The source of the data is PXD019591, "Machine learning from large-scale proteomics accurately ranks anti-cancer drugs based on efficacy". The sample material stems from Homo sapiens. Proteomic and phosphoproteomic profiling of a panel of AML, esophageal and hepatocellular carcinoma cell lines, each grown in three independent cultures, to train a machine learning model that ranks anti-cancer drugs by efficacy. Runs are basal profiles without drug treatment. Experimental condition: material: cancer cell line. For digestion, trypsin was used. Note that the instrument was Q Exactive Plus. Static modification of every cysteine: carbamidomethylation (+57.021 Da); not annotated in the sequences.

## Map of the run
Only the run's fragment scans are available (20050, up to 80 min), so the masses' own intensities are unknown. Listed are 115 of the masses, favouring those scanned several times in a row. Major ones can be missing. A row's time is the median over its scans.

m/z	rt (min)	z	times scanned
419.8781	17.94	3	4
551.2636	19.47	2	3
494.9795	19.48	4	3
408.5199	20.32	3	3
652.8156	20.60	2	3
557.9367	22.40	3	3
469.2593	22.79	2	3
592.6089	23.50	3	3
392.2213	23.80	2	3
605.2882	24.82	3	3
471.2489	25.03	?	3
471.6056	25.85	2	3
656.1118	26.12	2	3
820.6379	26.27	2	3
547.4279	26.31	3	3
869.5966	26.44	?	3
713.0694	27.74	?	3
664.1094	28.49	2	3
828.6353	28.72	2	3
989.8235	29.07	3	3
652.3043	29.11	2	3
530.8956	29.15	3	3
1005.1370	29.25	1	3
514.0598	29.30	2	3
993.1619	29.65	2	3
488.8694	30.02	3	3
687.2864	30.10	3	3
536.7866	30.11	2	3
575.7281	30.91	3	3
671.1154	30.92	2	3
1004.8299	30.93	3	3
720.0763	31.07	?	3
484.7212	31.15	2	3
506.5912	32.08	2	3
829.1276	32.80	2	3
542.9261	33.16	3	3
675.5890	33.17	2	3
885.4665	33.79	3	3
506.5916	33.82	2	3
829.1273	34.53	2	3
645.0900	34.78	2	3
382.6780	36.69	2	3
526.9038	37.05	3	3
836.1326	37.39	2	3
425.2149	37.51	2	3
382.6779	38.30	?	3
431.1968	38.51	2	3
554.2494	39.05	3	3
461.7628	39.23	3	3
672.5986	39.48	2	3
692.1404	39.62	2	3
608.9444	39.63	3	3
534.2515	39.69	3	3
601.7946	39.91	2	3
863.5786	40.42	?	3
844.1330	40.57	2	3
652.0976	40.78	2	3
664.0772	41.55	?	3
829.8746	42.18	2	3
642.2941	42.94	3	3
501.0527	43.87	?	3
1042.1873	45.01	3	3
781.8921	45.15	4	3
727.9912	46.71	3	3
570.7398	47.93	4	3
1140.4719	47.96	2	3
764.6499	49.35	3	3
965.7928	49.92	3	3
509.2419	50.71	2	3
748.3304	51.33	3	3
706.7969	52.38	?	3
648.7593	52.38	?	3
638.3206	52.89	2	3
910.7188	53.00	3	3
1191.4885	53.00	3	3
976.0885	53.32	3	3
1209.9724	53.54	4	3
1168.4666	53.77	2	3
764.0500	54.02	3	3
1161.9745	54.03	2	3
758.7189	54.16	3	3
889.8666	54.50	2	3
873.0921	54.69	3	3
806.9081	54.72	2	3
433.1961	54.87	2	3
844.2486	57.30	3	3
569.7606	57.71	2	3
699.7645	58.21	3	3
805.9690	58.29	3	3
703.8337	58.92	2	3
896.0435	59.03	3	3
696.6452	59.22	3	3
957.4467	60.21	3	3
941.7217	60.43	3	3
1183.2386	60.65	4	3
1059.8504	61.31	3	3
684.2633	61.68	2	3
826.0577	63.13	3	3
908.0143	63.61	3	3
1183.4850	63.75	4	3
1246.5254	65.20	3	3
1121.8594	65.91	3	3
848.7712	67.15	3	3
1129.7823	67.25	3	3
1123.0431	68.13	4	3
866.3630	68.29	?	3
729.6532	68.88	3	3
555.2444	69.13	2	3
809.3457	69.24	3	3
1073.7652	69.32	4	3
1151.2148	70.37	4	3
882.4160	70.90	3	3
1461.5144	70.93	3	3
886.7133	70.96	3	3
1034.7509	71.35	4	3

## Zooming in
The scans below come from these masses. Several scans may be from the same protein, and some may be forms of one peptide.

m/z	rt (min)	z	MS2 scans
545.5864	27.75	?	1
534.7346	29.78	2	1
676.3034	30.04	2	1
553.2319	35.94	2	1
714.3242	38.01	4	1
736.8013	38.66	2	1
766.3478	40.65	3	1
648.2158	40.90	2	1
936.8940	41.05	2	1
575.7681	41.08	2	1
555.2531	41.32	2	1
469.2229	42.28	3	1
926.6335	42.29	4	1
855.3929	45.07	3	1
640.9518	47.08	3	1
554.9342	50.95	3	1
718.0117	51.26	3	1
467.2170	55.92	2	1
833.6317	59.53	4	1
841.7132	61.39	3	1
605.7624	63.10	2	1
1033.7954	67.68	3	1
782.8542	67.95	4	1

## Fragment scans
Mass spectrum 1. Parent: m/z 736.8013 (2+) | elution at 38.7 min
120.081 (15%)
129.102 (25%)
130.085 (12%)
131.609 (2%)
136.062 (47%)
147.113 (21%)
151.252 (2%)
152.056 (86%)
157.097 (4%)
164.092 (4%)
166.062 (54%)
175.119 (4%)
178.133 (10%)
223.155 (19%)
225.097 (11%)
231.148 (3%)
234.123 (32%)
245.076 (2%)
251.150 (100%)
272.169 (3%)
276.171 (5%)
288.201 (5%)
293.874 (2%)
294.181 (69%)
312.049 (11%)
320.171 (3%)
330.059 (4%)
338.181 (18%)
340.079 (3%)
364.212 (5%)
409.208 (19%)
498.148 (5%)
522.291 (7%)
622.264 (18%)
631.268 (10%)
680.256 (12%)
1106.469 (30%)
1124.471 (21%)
ID: IHSSS[+79.9663]DDEIDFK 0.55; else IHSS[+79.9663]SDDEIDFK 0.35; else IHS[+79.9663]SSDDEIDFK 0.05
The doubt is over which residue is modified.
Peak annotations, taking the likeliest candidate:
- 120.081: Imm-F
- 129.102: y1-H2O
- 130.085: y1-NH3
- 147.113: y1
- 223.155: a2
- 225.097: int HS
- 245.076: int DE
- 251.150: b2
- 276.171: y2-H2O
- 294.181: y2
- 320.171: b3-H2O
- 338.181: b3
- 409.208: y3
- 522.291: y4
- 631.268: y11-H3PO4++
- 680.256: y11++
- 1124.471: y10-H3PO4

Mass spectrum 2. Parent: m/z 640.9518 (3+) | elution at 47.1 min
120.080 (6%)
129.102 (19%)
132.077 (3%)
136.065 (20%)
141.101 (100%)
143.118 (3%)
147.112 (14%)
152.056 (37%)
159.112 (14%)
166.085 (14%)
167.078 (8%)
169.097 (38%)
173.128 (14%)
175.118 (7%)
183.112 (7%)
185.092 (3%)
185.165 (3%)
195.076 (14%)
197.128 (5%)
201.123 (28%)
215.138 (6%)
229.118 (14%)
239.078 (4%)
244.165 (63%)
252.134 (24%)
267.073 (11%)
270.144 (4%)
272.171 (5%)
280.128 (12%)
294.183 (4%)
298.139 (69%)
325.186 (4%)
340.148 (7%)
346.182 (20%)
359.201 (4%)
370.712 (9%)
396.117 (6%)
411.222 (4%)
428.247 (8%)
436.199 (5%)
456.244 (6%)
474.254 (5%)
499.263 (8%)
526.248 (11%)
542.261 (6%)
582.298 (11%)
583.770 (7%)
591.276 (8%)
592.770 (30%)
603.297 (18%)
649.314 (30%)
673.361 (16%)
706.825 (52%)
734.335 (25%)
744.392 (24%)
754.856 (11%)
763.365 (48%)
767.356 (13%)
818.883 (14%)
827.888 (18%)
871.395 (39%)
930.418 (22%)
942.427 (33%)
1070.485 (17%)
ID: S[+79.9663]VELDLNQAHMEETPK 0.99
Peak annotations:
- 129.102: y1-H2O
- 147.112: y1
- 169.097: b2-H3PO4
- 229.118: y4-NH3++
- 239.078: a2
- 244.165: y2
- 267.073: b2
- 298.139: b3-H3PO4
- 396.117: b3
- 411.222: b4-H3PO4
- 436.199: y7++
- 456.244: y4-H2O
- 474.254: y4
- 526.248: b5-H3PO4
- 583.770: y10-H2O++
- 592.770: y10++
- 603.297: y5
- 649.314: y11++
- 706.825: y12++
- 734.335: y6
- 754.856: y13-NH3++
- 763.365: y13++
- 818.883: y14-H2O++
- 827.888: y14++
- 871.395: y7
- 942.427: y8
- 1070.485: y9

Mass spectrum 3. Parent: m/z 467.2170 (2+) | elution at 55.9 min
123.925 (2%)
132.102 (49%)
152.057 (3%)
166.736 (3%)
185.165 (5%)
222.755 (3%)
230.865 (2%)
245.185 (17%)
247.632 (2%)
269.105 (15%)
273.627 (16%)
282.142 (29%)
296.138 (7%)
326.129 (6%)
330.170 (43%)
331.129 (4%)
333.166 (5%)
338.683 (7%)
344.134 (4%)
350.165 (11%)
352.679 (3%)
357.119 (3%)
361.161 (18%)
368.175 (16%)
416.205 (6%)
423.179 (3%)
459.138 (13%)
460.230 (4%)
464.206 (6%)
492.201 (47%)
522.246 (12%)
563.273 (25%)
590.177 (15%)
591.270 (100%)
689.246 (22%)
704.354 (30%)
ID: S[+79.9663]PGHMVIL 0.99
Peak annotations:
- 132.102: y1
- 245.185: y2
- 269.105: int HM
- 296.138: b6-H3PO4++
- 326.129: int GHM
- 352.679: b7-H3PO4++
- 361.161: b4-H3PO4
- 368.175: int HMV
- 423.179: int PGHM
- 459.138: b4
- 492.201: b5-H3PO4
- 522.246: int PGHMV
- 590.177: b5
- 591.270: b6-H3PO4
- 689.246: b6
- 704.354: b7-H3PO4

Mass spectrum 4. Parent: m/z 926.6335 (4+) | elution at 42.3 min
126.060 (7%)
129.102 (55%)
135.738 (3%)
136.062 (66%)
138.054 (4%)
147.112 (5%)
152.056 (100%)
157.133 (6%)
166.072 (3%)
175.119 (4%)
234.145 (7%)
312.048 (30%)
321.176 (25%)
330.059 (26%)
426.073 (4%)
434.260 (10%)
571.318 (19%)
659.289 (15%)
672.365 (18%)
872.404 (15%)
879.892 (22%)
ID: KIALESEGRPEEQM[+15.9949]ESDNCS[+79.9663]GGDDDWTHLSSK 0.40; else KIALESEGRPEEQM[+15.9949]ES[+79.9663]DNCSGGDDDWTHLSSK 0.30; else KIALES[+79.9663]EGRPEEQM[+15.9949]ESDNCSGGDDDWTHLSSK 0.20
The doubt is over which residue is modified.
Peak annotations, taking the likeliest candidate:
- 129.102: y1-H2O
- 147.112: y1
- 234.145: y2
- 321.176: y3
- 434.260: y4
- 571.318: y5
- 659.289: y12++
- 672.365: y6
- 872.404: b15++

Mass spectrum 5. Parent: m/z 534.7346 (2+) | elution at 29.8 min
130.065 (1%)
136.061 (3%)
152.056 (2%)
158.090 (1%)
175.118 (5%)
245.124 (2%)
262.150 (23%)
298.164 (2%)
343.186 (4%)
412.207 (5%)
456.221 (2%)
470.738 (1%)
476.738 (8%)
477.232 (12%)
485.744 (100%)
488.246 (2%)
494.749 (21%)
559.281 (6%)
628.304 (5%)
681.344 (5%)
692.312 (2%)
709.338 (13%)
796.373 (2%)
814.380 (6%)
ID: RWS[+79.9663]APESR 0.99
Peak annotations:
- 158.090: y1-NH3
- 175.118: y1
- 245.124: y2-NH3
- 262.150: y2
- 343.186: b2
- 412.207: b3-H3PO4
- 485.744: prec-H3PO4++
- 488.246: y4
- 559.281: y5
- 628.304: y6-H3PO4
- 709.338: b6-H3PO4
- 796.373: b7-H3PO4
- 814.380: y7-H3PO4

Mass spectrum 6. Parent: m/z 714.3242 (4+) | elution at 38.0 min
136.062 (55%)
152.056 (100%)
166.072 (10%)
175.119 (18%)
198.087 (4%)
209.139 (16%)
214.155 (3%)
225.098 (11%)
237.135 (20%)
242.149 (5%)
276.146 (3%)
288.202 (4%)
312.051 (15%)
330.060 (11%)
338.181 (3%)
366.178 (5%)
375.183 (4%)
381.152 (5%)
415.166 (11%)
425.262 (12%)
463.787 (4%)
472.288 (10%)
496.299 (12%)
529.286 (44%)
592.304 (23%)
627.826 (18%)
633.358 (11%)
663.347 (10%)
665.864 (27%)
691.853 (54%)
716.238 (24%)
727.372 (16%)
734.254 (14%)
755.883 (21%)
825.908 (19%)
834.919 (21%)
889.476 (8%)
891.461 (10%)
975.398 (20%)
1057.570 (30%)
ID: SHSS[+79.9663]PASLQLGTGAGAAGS[+79.9663]PAQQHAHLR 0.70; else SHS[+79.9663]SPASLQLGTGAGAAGS[+79.9663]PAQQHAHLR 0.20
The doubt is over which residue is modified.
Peak annotations, taking the likeliest candidate:
- 175.119: y1
- 214.155: int LQ-CO
- 225.098: b2
- 242.149: int LQ
- 288.202: y2
- 375.183: b8-H3PO4++
- 381.152: b4-H3PO4
- 415.166: b8-H2O++
- 425.262: y3
- 496.299: y4
- 529.286: y9++
- 592.304: y11-H3PO4++
- 627.826: y12-H3PO4++
- 633.358: y5
- 663.347: y13-H3PO4++
- 691.853: y14-H3PO4++
- 716.238: b7-H2O
- 727.372: y15-H3PO4++
- 734.254: b7
- 755.883: y16-H3PO4++
- 834.919: y18-H3PO4++
- 889.476: y7
- 891.461: y19-H3PO4++
- 975.398: b9
- 1057.570: y9

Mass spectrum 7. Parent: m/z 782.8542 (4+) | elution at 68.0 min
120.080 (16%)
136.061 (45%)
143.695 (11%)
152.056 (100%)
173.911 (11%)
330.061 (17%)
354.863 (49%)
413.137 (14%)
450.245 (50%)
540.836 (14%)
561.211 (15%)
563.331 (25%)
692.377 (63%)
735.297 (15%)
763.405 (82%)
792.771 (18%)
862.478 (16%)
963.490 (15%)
ID: S[+79.9663]LSSS[+79.9663]PQAQPPRPAELSDEEVAELFQR 0.20; else SLSSS[+79.9663]PQAQPPRPAELS[+79.9663]DEEVAELFQR 0.10; else S[+79.9663]LSSSPQAQPPRPAELS[+79.9663]DEEVAELFQR 0.05; else SLSS[+79.9663]S[+79.9663]PQAQPPRPAELSDEEVAELFQR 0.05
The doubt is over which residue is modified.
Peak annotations, taking the likeliest candidate:
- 120.080: Imm-F
- 450.245: y3
- 563.331: y4
- 692.377: y5
- 763.405: y6
- 862.478: y7

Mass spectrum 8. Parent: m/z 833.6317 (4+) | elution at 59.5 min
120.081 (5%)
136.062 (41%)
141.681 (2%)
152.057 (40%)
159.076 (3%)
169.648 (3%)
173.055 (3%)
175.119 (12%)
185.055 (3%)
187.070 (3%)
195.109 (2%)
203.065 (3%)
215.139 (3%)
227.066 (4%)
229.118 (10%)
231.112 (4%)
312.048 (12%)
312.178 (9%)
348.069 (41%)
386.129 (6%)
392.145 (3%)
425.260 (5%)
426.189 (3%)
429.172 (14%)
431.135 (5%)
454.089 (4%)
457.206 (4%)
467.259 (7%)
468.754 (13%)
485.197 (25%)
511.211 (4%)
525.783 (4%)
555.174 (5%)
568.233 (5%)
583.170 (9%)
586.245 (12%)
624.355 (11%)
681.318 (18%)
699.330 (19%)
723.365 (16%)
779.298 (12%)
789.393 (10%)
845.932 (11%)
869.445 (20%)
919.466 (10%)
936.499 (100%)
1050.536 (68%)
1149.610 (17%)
ID: SNS[+79.9663]DVTISDIDAEDVLDQNAVNPNTGAALHR 0.70; else S[+79.9663]NSDVTISDIDAEDVLDQNAVNPNTGAALHR 0.20
The doubt is over which residue is modified.
Peak annotations, taking the likeliest candidate:
- 159.076: int TG
- 175.119: y1
- 185.055: b2-NH3
- 187.070: int DA
- 203.065: int SD
- 215.139: int TI
- 229.118: int DI
- 312.178: y2
- 386.129: b4-H3PO4
- 425.260: y3
- 429.172: int DQNA
- 468.754: y9++
- 485.197: b5-H3PO4
- 583.170: b5
- 586.245: b6-H3PO4
- 624.355: y6
- 699.330: b7-H3PO4
- 723.365: y14-NH3++
- 779.298: b7-H2O
- 789.393: y15++
- 845.932: y16++
- 919.466: y9-NH3
- 936.499: y9
- 1050.536: y10
- 1149.610: y11

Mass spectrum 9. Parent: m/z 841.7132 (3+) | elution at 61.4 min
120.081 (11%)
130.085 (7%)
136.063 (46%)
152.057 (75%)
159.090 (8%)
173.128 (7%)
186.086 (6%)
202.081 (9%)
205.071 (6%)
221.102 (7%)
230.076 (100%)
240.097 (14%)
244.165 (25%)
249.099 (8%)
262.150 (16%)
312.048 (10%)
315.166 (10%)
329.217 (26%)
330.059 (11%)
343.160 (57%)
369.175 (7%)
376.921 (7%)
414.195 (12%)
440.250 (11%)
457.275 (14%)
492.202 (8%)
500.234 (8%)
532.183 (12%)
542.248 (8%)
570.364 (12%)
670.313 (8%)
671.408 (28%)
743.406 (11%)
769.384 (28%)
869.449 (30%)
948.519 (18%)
ID: DNLAQQSFNMEQANYTIQS[+79.9663]LK 0.99
Peak annotations:
- 120.081: Imm-F
- 130.085: y1-NH3
- 186.086: int AN
- 202.081: a2
- 230.076: b2
- 315.166: a3
- 329.217: y3-H3PO4
- 343.160: b3
- 414.195: b4
- 457.275: y4-H3PO4
- 570.364: y5-H3PO4
- 670.313: b6
- 671.408: y6-H3PO4
- 769.384: y6
- 948.519: y8-H3PO4

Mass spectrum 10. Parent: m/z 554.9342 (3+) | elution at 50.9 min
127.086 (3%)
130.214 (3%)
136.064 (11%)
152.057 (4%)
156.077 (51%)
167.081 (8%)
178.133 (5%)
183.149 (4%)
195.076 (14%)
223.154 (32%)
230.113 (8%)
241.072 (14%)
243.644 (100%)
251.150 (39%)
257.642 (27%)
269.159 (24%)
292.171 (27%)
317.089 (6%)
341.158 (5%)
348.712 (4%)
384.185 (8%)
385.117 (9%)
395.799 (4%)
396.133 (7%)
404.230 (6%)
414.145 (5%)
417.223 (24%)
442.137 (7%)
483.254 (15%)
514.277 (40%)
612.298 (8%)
ID: HLPS[+79.9663]PPLTQEVDLH 0.95
Peak annotations:
- 156.077: y1
- 223.154: a2
- 230.113: int TQ
- 251.150: b2
- 257.642: b5-H3PO4++
- 269.159: y2
- 384.185: y3
- 417.223: b4-H3PO4
- 483.254: y4
- 514.277: b5-H3PO4
- 612.298: y5

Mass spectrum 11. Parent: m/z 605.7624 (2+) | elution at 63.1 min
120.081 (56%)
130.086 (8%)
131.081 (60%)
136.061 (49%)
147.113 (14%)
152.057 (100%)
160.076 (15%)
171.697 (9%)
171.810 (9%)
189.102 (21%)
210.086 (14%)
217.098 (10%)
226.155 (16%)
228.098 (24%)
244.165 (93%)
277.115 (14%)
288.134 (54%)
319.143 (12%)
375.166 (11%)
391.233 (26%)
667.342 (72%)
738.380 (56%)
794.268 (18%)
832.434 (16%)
ID: SAS[+79.9663]FAFEFPK 0.50; else S[+79.9663]ASFAFEFPK 0.45
The doubt is over which residue is modified.
Peak annotations, taking the likeliest candidate:
- 120.081: Imm-F
- 130.086: y1-NH3
- 131.081: a2
- 147.113: y1
- 226.155: y2-H2O
- 228.098: b3-H3PO4
- 244.165: y2
- 277.115: int FE
- 375.166: b4-H3PO4
- 391.233: y3
- 667.342: y5
- 738.380: y6

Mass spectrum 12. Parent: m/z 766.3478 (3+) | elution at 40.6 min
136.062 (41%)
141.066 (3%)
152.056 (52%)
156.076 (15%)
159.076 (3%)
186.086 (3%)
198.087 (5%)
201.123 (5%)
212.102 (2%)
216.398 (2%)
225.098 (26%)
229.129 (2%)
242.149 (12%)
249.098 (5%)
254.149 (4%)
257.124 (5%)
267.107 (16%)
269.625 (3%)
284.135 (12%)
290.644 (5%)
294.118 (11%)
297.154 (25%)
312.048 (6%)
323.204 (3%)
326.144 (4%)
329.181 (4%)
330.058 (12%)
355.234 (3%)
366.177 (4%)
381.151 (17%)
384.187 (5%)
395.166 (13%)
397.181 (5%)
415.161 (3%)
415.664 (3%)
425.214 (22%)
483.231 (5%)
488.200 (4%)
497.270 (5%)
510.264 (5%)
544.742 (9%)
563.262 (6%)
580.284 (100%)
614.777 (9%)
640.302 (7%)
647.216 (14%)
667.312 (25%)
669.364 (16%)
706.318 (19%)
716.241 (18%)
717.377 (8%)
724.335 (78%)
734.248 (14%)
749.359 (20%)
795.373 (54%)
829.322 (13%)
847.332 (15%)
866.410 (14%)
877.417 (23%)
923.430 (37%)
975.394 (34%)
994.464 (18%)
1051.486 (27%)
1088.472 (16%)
ID: SHSS[+79.9663]PASLQLGTGAGAAGSPAQQH 0.55; else SHS[+79.9663]SPASLQLGTGAGAAGSPAQQH 0.45
The doubt is over which residue is modified.
Peak annotations, taking the likeliest candidate:
- 141.066: int AS-H2O
- 156.076: y1
- 159.076: int AS
- 186.086: int GAG
- 198.087: y3-NH3++
- 201.123: int SL
- 225.098: b2
- 229.129: int QQ-CO
- 242.149: int LQ
- 257.124: int QQ
- 267.107: y2-NH3
- 284.135: y2
- 290.644: y5++
- 294.118: b3-H2O
- 297.154: int PAQ
- 329.181: int SLQ
- 355.234: int LQL
- 381.151: b4-H3PO4
- 384.187: int SPAQ
- 395.166: y3-NH3
- 415.161: b8-H2O++
- 415.664: b8-H2O++ isotope
- 425.214: int PAQQ
- 483.231: y4
- 488.200: b9++
- 497.270: int PASLQ
- 544.742: b10++
- 563.262: y5-NH3
- 580.284: y5
- 614.777: b12-H2O++
- 647.216: b6
- 667.312: y6
- 706.318: y7-H2O
- 716.241: b7-H2O
- 724.335: y7
- 734.248: b7
- 749.359: b8-H3PO4
- 795.373: y8
- 829.322: b8-H2O
- 847.332: b8
- 866.410: y9
- 877.417: b9-H3PO4
- 923.430: y10
- 975.394: b9
- 994.464: y11
- 1051.486: y12
- 1088.472: b10

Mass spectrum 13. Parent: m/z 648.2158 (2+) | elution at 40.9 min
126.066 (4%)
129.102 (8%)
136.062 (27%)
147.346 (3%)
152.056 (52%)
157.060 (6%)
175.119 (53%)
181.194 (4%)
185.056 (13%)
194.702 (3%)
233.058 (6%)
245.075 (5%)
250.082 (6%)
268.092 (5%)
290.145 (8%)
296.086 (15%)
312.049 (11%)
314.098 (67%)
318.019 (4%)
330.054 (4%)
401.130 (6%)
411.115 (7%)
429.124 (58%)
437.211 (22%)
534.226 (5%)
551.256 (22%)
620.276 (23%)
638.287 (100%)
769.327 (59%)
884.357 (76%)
ID: S[+79.9663]DEDMSNFDR 0.99
Peak annotations:
- 175.119: y1
- 185.056: b2-H3PO4
- 245.075: int DE
- 290.145: y2
- 314.098: b3-H3PO4
- 429.124: b4-H3PO4
- 437.211: y3
- 534.226: y4-NH3
- 551.256: y4
- 620.276: y5-H2O
- 638.287: y5
- 769.327: y6
- 884.357: y7

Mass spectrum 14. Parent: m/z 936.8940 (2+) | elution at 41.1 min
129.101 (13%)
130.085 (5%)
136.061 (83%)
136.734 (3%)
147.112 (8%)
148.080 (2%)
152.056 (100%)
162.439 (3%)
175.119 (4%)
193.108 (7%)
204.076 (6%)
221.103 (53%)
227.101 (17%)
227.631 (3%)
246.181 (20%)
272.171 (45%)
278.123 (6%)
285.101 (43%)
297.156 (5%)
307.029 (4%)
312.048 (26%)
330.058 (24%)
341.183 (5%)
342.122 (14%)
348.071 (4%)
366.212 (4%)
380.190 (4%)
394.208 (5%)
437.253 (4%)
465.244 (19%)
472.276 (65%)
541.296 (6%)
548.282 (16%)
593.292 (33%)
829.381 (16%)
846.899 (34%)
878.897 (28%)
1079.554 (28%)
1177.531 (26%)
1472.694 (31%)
ID: M[+15.9949]HGGTGFAGIDSSS[+79.9663]PEVK 0.75; else M[+15.9949]HGGTGFAGIDS[+79.9663]SSPEVK 0.05
The doubt is over which residue is modified.
Peak annotations, taking the likeliest candidate:
- 129.101: y1-H2O
- 130.085: y1-NH3
- 147.112: y1
- 221.103: b2-CH4SO
- 246.181: y2
- 278.123: b3-CH4SO
- 285.101: b2
- 342.122: b3
- 472.276: y4
- 541.296: y5-H3PO4

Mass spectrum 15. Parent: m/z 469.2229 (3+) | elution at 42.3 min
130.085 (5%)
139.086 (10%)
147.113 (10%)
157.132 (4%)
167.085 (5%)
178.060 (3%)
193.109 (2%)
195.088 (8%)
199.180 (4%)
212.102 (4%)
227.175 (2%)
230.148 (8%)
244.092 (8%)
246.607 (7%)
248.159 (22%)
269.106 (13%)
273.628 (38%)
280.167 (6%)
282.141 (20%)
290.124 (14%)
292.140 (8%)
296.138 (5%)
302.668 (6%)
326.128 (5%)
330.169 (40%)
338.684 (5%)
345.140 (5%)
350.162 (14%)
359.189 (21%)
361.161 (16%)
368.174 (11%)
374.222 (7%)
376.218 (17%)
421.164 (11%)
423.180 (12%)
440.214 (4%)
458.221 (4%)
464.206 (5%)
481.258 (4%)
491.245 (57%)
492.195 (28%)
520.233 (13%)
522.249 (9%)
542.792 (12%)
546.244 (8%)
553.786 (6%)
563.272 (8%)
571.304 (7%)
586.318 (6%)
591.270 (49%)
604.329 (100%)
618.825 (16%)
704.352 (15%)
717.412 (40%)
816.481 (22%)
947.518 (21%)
ID: S[+79.9663]PGHMVILDQTK 0.99
Peak annotations:
- 130.085: y1-NH3
- 147.113: y1
- 195.088: int GH
- 199.180: int IL-CO
- 227.175: int IL
- 230.148: y2-H2O
- 244.092: int DQ
- 246.607: b5-H3PO4++
- 248.159: y2
- 269.106: int HM
- 292.140: int PGH
- 296.138: b6-H3PO4++
- 302.668: y5++
- 326.128: int GHM
- 345.140: int DQT
- 359.189: y3-NH3
- 361.161: b4-H3PO4
- 368.174: int HMV
- 376.218: y3
- 423.180: int PGHM
- 458.221: int LDQT
- 481.258: int HMVI
- 491.245: y4
- 522.249: int PGHMV
- 542.792: y9++
- 571.304: y10++
- 586.318: y5-H2O
- 591.270: b6-H3PO4
- 604.329: y5
- 704.352: b7-H3PO4
- 717.412: y6
- 816.481: y7
- 947.518: y8

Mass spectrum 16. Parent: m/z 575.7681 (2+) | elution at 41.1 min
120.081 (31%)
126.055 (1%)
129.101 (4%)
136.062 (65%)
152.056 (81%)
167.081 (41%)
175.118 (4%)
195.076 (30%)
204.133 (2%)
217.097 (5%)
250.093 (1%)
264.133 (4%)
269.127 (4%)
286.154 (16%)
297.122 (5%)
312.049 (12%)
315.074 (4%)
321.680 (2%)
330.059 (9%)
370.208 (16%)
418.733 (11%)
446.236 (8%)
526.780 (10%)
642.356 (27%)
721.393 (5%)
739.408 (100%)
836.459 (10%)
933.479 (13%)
ID: FS[+79.9663]PPPVGGQGK 0.99
Peak annotations:
- 120.081: Imm-F
- 129.101: y1-H2O
- 204.133: y2
- 217.097: b2-H3PO4
- 315.074: b2
- 321.680: y7++
- 370.208: y8++
- 418.733: y9++
- 446.236: y5
- 526.780: prec-H3PO4++
- 642.356: y7
- 739.408: y8
- 836.459: y9

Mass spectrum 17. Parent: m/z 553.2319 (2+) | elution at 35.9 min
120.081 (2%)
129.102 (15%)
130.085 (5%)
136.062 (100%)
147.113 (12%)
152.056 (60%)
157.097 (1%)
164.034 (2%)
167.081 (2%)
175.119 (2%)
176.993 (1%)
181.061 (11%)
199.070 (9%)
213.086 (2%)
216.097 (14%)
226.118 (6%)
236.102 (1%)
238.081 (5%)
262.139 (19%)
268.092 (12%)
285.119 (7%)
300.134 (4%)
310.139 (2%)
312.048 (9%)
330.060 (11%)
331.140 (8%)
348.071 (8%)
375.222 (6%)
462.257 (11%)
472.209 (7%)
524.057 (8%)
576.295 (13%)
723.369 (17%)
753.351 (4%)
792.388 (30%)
ID: SQS[+79.9663]FNSIDK 0.99
Peak annotations:
- 120.081: Imm-F
- 129.102: y1-H2O
- 130.085: y1-NH3
- 147.113: y1
- 199.070: b2-NH3
- 216.097: b2
- 262.139: y2
- 285.119: b3-H3PO4
- 375.222: y3
- 462.257: y4
- 576.295: y5
- 723.369: y6
- 792.388: y7-H3PO4

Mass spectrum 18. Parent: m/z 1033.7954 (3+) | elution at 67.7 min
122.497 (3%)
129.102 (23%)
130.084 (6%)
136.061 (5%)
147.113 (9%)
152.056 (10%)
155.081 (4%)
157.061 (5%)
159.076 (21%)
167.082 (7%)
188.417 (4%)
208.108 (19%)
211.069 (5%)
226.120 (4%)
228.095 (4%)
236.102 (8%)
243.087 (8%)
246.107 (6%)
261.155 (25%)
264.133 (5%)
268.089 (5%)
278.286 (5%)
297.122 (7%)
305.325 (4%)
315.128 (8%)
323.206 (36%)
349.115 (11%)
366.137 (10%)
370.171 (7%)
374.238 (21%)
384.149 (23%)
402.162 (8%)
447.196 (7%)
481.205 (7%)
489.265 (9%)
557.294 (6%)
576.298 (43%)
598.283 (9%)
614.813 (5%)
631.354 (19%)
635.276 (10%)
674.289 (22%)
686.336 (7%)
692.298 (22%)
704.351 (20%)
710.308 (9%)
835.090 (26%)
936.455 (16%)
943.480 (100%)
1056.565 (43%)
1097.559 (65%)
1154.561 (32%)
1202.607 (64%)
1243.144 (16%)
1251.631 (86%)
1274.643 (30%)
ID: TGSSS[+79.9663]PPGGPPKPGSQLDSMLGS[+79.9663]LQSDLNK 0.75; else TGSS[+79.9663]SPPGGPPKPGSQLDSMLGS[+79.9663]LQSDLNK 0.10; else TGS[+79.9663]SSPPGGPPKPGSQLDSMLGS[+79.9663]LQSDLNK 0.05
The doubt is over which residue is modified.
Peak annotations, taking the likeliest candidate:
- 129.102: y1-H2O
- 130.084: y1-NH3
- 147.113: y1
- 155.081: int PG
- 159.076: b2
- 228.095: b3-H2O
- 246.107: b3
- 261.155: y2
- 315.128: b4-H2O
- 323.206: int PPK
- 370.171: int PGSQ
- 374.238: y3
- 402.162: b5-H3PO4
- 489.265: y4
- 576.298: y5
- 598.283: int PGSQLD
- 686.336: y6-H2O
- 704.351: y6
- 710.308: b9-H3PO4
- 936.455: y18-H3PO4++
- 943.480: y9-H3PO4
- 1056.565: y10-H3PO4
- 1097.559: y21-H3PO4++
- 1251.631: y25-H3PO4++
- 1274.643: y12-H3PO4

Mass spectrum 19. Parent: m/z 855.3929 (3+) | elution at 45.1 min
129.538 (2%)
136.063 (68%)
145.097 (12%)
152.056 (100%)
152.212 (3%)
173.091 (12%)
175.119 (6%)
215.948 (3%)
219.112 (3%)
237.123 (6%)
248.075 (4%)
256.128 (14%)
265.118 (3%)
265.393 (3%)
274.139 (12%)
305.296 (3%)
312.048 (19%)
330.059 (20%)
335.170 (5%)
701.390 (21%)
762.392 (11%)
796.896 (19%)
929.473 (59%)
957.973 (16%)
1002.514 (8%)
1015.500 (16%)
ID: TATYNGPPAS[+79.9663]PSLSHEATPLSQTR via the M+1 peak 0.75; else TATY[+79.9663]N[+0.9840]GPPASPSLSHEATPLSQTR 0.05
Peak annotations, taking the likeliest candidate:
- 145.097: a2
- 173.091: b2
- 175.119: y1
- 237.123: y4-H2O++
- 256.128: b3-H2O
- 265.118: int TY
- 274.139: b3
- 701.390: y6
- 762.392: y14++
- 796.896: y15-H3PO4++
- 929.473: y18-H3PO4++
- 957.973: y19-H3PO4++
- 1002.514: y9

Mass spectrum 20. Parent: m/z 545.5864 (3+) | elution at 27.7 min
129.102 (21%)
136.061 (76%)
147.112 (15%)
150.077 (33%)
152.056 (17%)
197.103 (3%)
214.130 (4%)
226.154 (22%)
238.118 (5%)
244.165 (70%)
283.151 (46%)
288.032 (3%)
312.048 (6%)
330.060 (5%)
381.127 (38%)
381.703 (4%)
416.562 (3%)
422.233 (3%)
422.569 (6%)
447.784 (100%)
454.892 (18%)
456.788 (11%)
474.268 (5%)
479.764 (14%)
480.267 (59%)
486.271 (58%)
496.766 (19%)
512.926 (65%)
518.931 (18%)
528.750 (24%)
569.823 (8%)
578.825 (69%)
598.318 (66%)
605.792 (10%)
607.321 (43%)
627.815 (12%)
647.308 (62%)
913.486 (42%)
ID: GRS[+79.9663]PPERPVPGT[+79.9663]PK 0.99
Peak annotations:
- 129.102: y1-H2O
- 147.112: y1
- 197.103: b2-NH3
- 214.130: b2
- 226.154: y2-H2O
- 244.165: y2
- 283.151: b3-H3PO4
- 381.127: b3
- 381.703: b7-H3PO4++
- 479.764: b9-H3PO4++
- 512.926: prec-H3PO4+++
- 528.750: b9++
- 578.825: y11-H3PO4++
- 605.792: b11++
- 627.815: y11++
- 647.308: b12-H3PO4++

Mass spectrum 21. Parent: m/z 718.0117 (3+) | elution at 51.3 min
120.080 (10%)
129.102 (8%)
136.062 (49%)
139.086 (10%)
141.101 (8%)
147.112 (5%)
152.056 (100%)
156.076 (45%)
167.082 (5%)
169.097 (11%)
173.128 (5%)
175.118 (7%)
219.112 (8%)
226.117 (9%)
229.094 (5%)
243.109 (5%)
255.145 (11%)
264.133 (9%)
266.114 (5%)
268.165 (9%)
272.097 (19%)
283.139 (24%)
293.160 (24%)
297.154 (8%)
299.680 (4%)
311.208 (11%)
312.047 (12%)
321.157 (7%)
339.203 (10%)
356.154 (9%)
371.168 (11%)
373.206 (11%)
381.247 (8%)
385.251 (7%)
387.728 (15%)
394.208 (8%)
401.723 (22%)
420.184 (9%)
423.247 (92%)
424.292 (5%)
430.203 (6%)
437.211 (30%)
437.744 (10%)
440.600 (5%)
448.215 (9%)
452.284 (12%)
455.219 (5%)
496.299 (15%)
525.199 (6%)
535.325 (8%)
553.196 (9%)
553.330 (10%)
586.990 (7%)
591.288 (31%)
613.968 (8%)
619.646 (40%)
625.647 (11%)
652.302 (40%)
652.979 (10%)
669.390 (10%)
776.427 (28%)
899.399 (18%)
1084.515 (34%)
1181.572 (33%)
ID: APGLITPGS[+79.9663]PPPAQQNQYVH 0.85; else APGLIT[+79.9663]PGSPPPAQQNQYVH 0.15
The doubt is over which residue is modified.
Peak annotations, taking the likeliest candidate:
- 141.101: a2
- 156.076: y1
- 169.097: b2
- 226.117: b3
- 255.145: y2
- 268.165: int PGL
- 297.154: int PAQ
- 311.208: a4
- 339.203: b4
- 371.168: int QQN
- 381.247: int PGLI
- 394.208: int PPAQ
- 424.292: a5
- 452.284: b5
- 535.325: b6-H2O
- 553.330: b6
- 591.288: y10++
- 776.427: b9-H3PO4
- 899.399: y7-NH3
- 1084.515: y9
- 1181.572: y10

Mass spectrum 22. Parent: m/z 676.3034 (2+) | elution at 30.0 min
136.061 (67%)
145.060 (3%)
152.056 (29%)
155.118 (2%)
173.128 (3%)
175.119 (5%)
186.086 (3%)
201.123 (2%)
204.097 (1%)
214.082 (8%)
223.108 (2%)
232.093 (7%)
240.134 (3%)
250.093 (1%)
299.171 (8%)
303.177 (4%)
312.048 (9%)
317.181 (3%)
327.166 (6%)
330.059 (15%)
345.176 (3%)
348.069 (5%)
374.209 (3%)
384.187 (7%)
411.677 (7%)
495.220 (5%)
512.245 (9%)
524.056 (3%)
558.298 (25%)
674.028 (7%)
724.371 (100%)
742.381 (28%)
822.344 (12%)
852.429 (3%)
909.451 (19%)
ID: SGSLGQPS[+79.9663]PSAQR 0.99
Peak annotations:
- 145.060: b2
- 173.128: int SL-CO
- 175.119: y1
- 186.086: int GQ
- 201.123: int SL
- 204.097: a3
- 214.082: b3-H2O
- 232.093: b3
- 299.171: int LGQ
- 303.177: y2
- 317.181: a4
- 327.166: b4-H2O
- 345.176: b4
- 374.209: y3
- 384.187: b5-H2O
- 411.677: y7++
- 512.245: b6-H2O
- 558.298: y5
- 724.371: y7-H3PO4
- 822.344: y7
- 852.429: y8-H3PO4
- 909.451: y9-H3PO4

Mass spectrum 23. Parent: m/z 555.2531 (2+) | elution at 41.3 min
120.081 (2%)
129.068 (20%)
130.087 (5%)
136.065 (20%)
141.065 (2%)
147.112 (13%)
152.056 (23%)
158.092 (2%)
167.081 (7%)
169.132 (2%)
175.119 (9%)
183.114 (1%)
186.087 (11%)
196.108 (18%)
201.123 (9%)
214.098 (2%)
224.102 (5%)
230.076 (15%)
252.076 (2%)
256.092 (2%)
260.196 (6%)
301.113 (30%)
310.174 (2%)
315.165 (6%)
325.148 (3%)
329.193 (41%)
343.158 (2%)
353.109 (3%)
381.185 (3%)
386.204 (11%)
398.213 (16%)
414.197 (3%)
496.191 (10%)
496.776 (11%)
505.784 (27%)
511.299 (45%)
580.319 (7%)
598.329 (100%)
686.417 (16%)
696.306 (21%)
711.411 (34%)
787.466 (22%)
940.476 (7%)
ID: AGGDLSLS[+79.9663]PGR 0.99
Peak annotations:
- 158.092: a3
- 175.119: y1
- 183.114: int LS-H2O
- 186.087: b3
- 201.123: int LS
- 230.076: int GGD
- 301.113: b4
- 329.193: y3
- 343.158: int GGDL
- 386.204: a5
- 398.213: y4-H3PO4
- 414.197: b5
- 496.191: y4
- 511.299: y5-H3PO4
- 598.329: y6-H3PO4
- 696.306: y6
- 711.411: y7-H3PO4
- 940.476: y10-H3PO4

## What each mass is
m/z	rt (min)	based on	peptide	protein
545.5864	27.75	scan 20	GRS[+79.9663]PPERPVPGT[+79.9663]PK	MTCL1
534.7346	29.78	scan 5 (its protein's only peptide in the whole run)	RWS[+79.9663]APESR	ATXN1 (rests on one peptide)
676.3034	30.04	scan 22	SGSLGQPS[+79.9663]PSAQR	TNS1
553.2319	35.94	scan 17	SQS[+79.9663]FNSIDK	NAV3
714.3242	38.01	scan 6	SHSS[+79.9663]PASLQLGTGAGAAGS[+79.9663]PAQQHAHLR (site uncertain)	WWTR1
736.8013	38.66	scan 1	IHSSS[+79.9663]DDEIDFK (site uncertain)	PPP6R3
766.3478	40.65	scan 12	SHSS[+79.9663]PASLQLGTGAGAAGSPAQQH (site uncertain)	WWTR1
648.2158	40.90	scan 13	S[+79.9663]DEDMSNFDR	PTGES3
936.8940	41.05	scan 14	M[+15.9949]HGGTGFAGIDSSS[+79.9663]PEVK (uncertain)	PCBP1, if the peptide is right
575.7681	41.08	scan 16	FS[+79.9663]PPPVGGQGK	TANC2
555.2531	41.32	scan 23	AGGDLSLS[+79.9663]PGR	BEGAIN
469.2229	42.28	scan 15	S[+79.9663]PGHMVILDQTK	SLTM
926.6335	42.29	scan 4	KIALESEGRPEEQM[+15.9949]ESDNCS[+79.9663]GGDDDWTHLSSK (site uncertain)	SQSTM1
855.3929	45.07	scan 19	TATYNGPPAS[+79.9663]PSLSHEATPLSQTR via the M+1 peak (uncertain)	MARK3, if the peptide is right
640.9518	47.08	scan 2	S[+79.9663]VELDLNQAHMEETPK	MELK
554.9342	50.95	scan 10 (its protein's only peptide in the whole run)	HLPS[+79.9663]PPLTQEVDLH	SOS1 (rests on one peptide)
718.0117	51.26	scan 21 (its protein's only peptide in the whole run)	APGLITPGS[+79.9663]PPPAQQNQYVH (site uncertain)	ATXN1 (rests on one peptide)
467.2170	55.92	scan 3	S[+79.9663]PGHMVIL	SLTM
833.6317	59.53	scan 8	SNS[+79.9663]DVTISDIDAEDVLDQNAVNPNTGAALHR (site uncertain)	SIPA1L2
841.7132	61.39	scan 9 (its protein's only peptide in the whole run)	DNLAQQSFNMEQANYTIQS[+79.9663]LK	CHMP5 (rests on one peptide)
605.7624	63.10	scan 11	SAS[+79.9663]FAFEFPK (site uncertain)	PRAG1
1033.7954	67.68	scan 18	TGSSS[+79.9663]PPGGPPKPGSQLDSMLGS[+79.9663]LQSDLNK (site uncertain)	PXN
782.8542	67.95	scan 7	S[+79.9663]LSSS[+79.9663]PQAQPPRPAELSDEEVAELFQR (only a guess)	GRIPAP1, if the peptide is right

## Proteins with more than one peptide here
- Scans 3 and 15: 2 peptides of SAFB-like transcription modulator (SLTM, Q9NWH9). These scans cover residues 553-564 of its 1034 residues.
- Scans 5 and 21: 2 peptides of Ataxin-1 (ATXN1, P54253). These scans cover residues 230-249 and 773-780 of its 815 residues.
- Scans 6 and 12: 2 peptides of WW domain-containing transcription regulator protein 1 (WWTR1, Q9GZV5). These scans cover residues 87-114 of its 400 residues.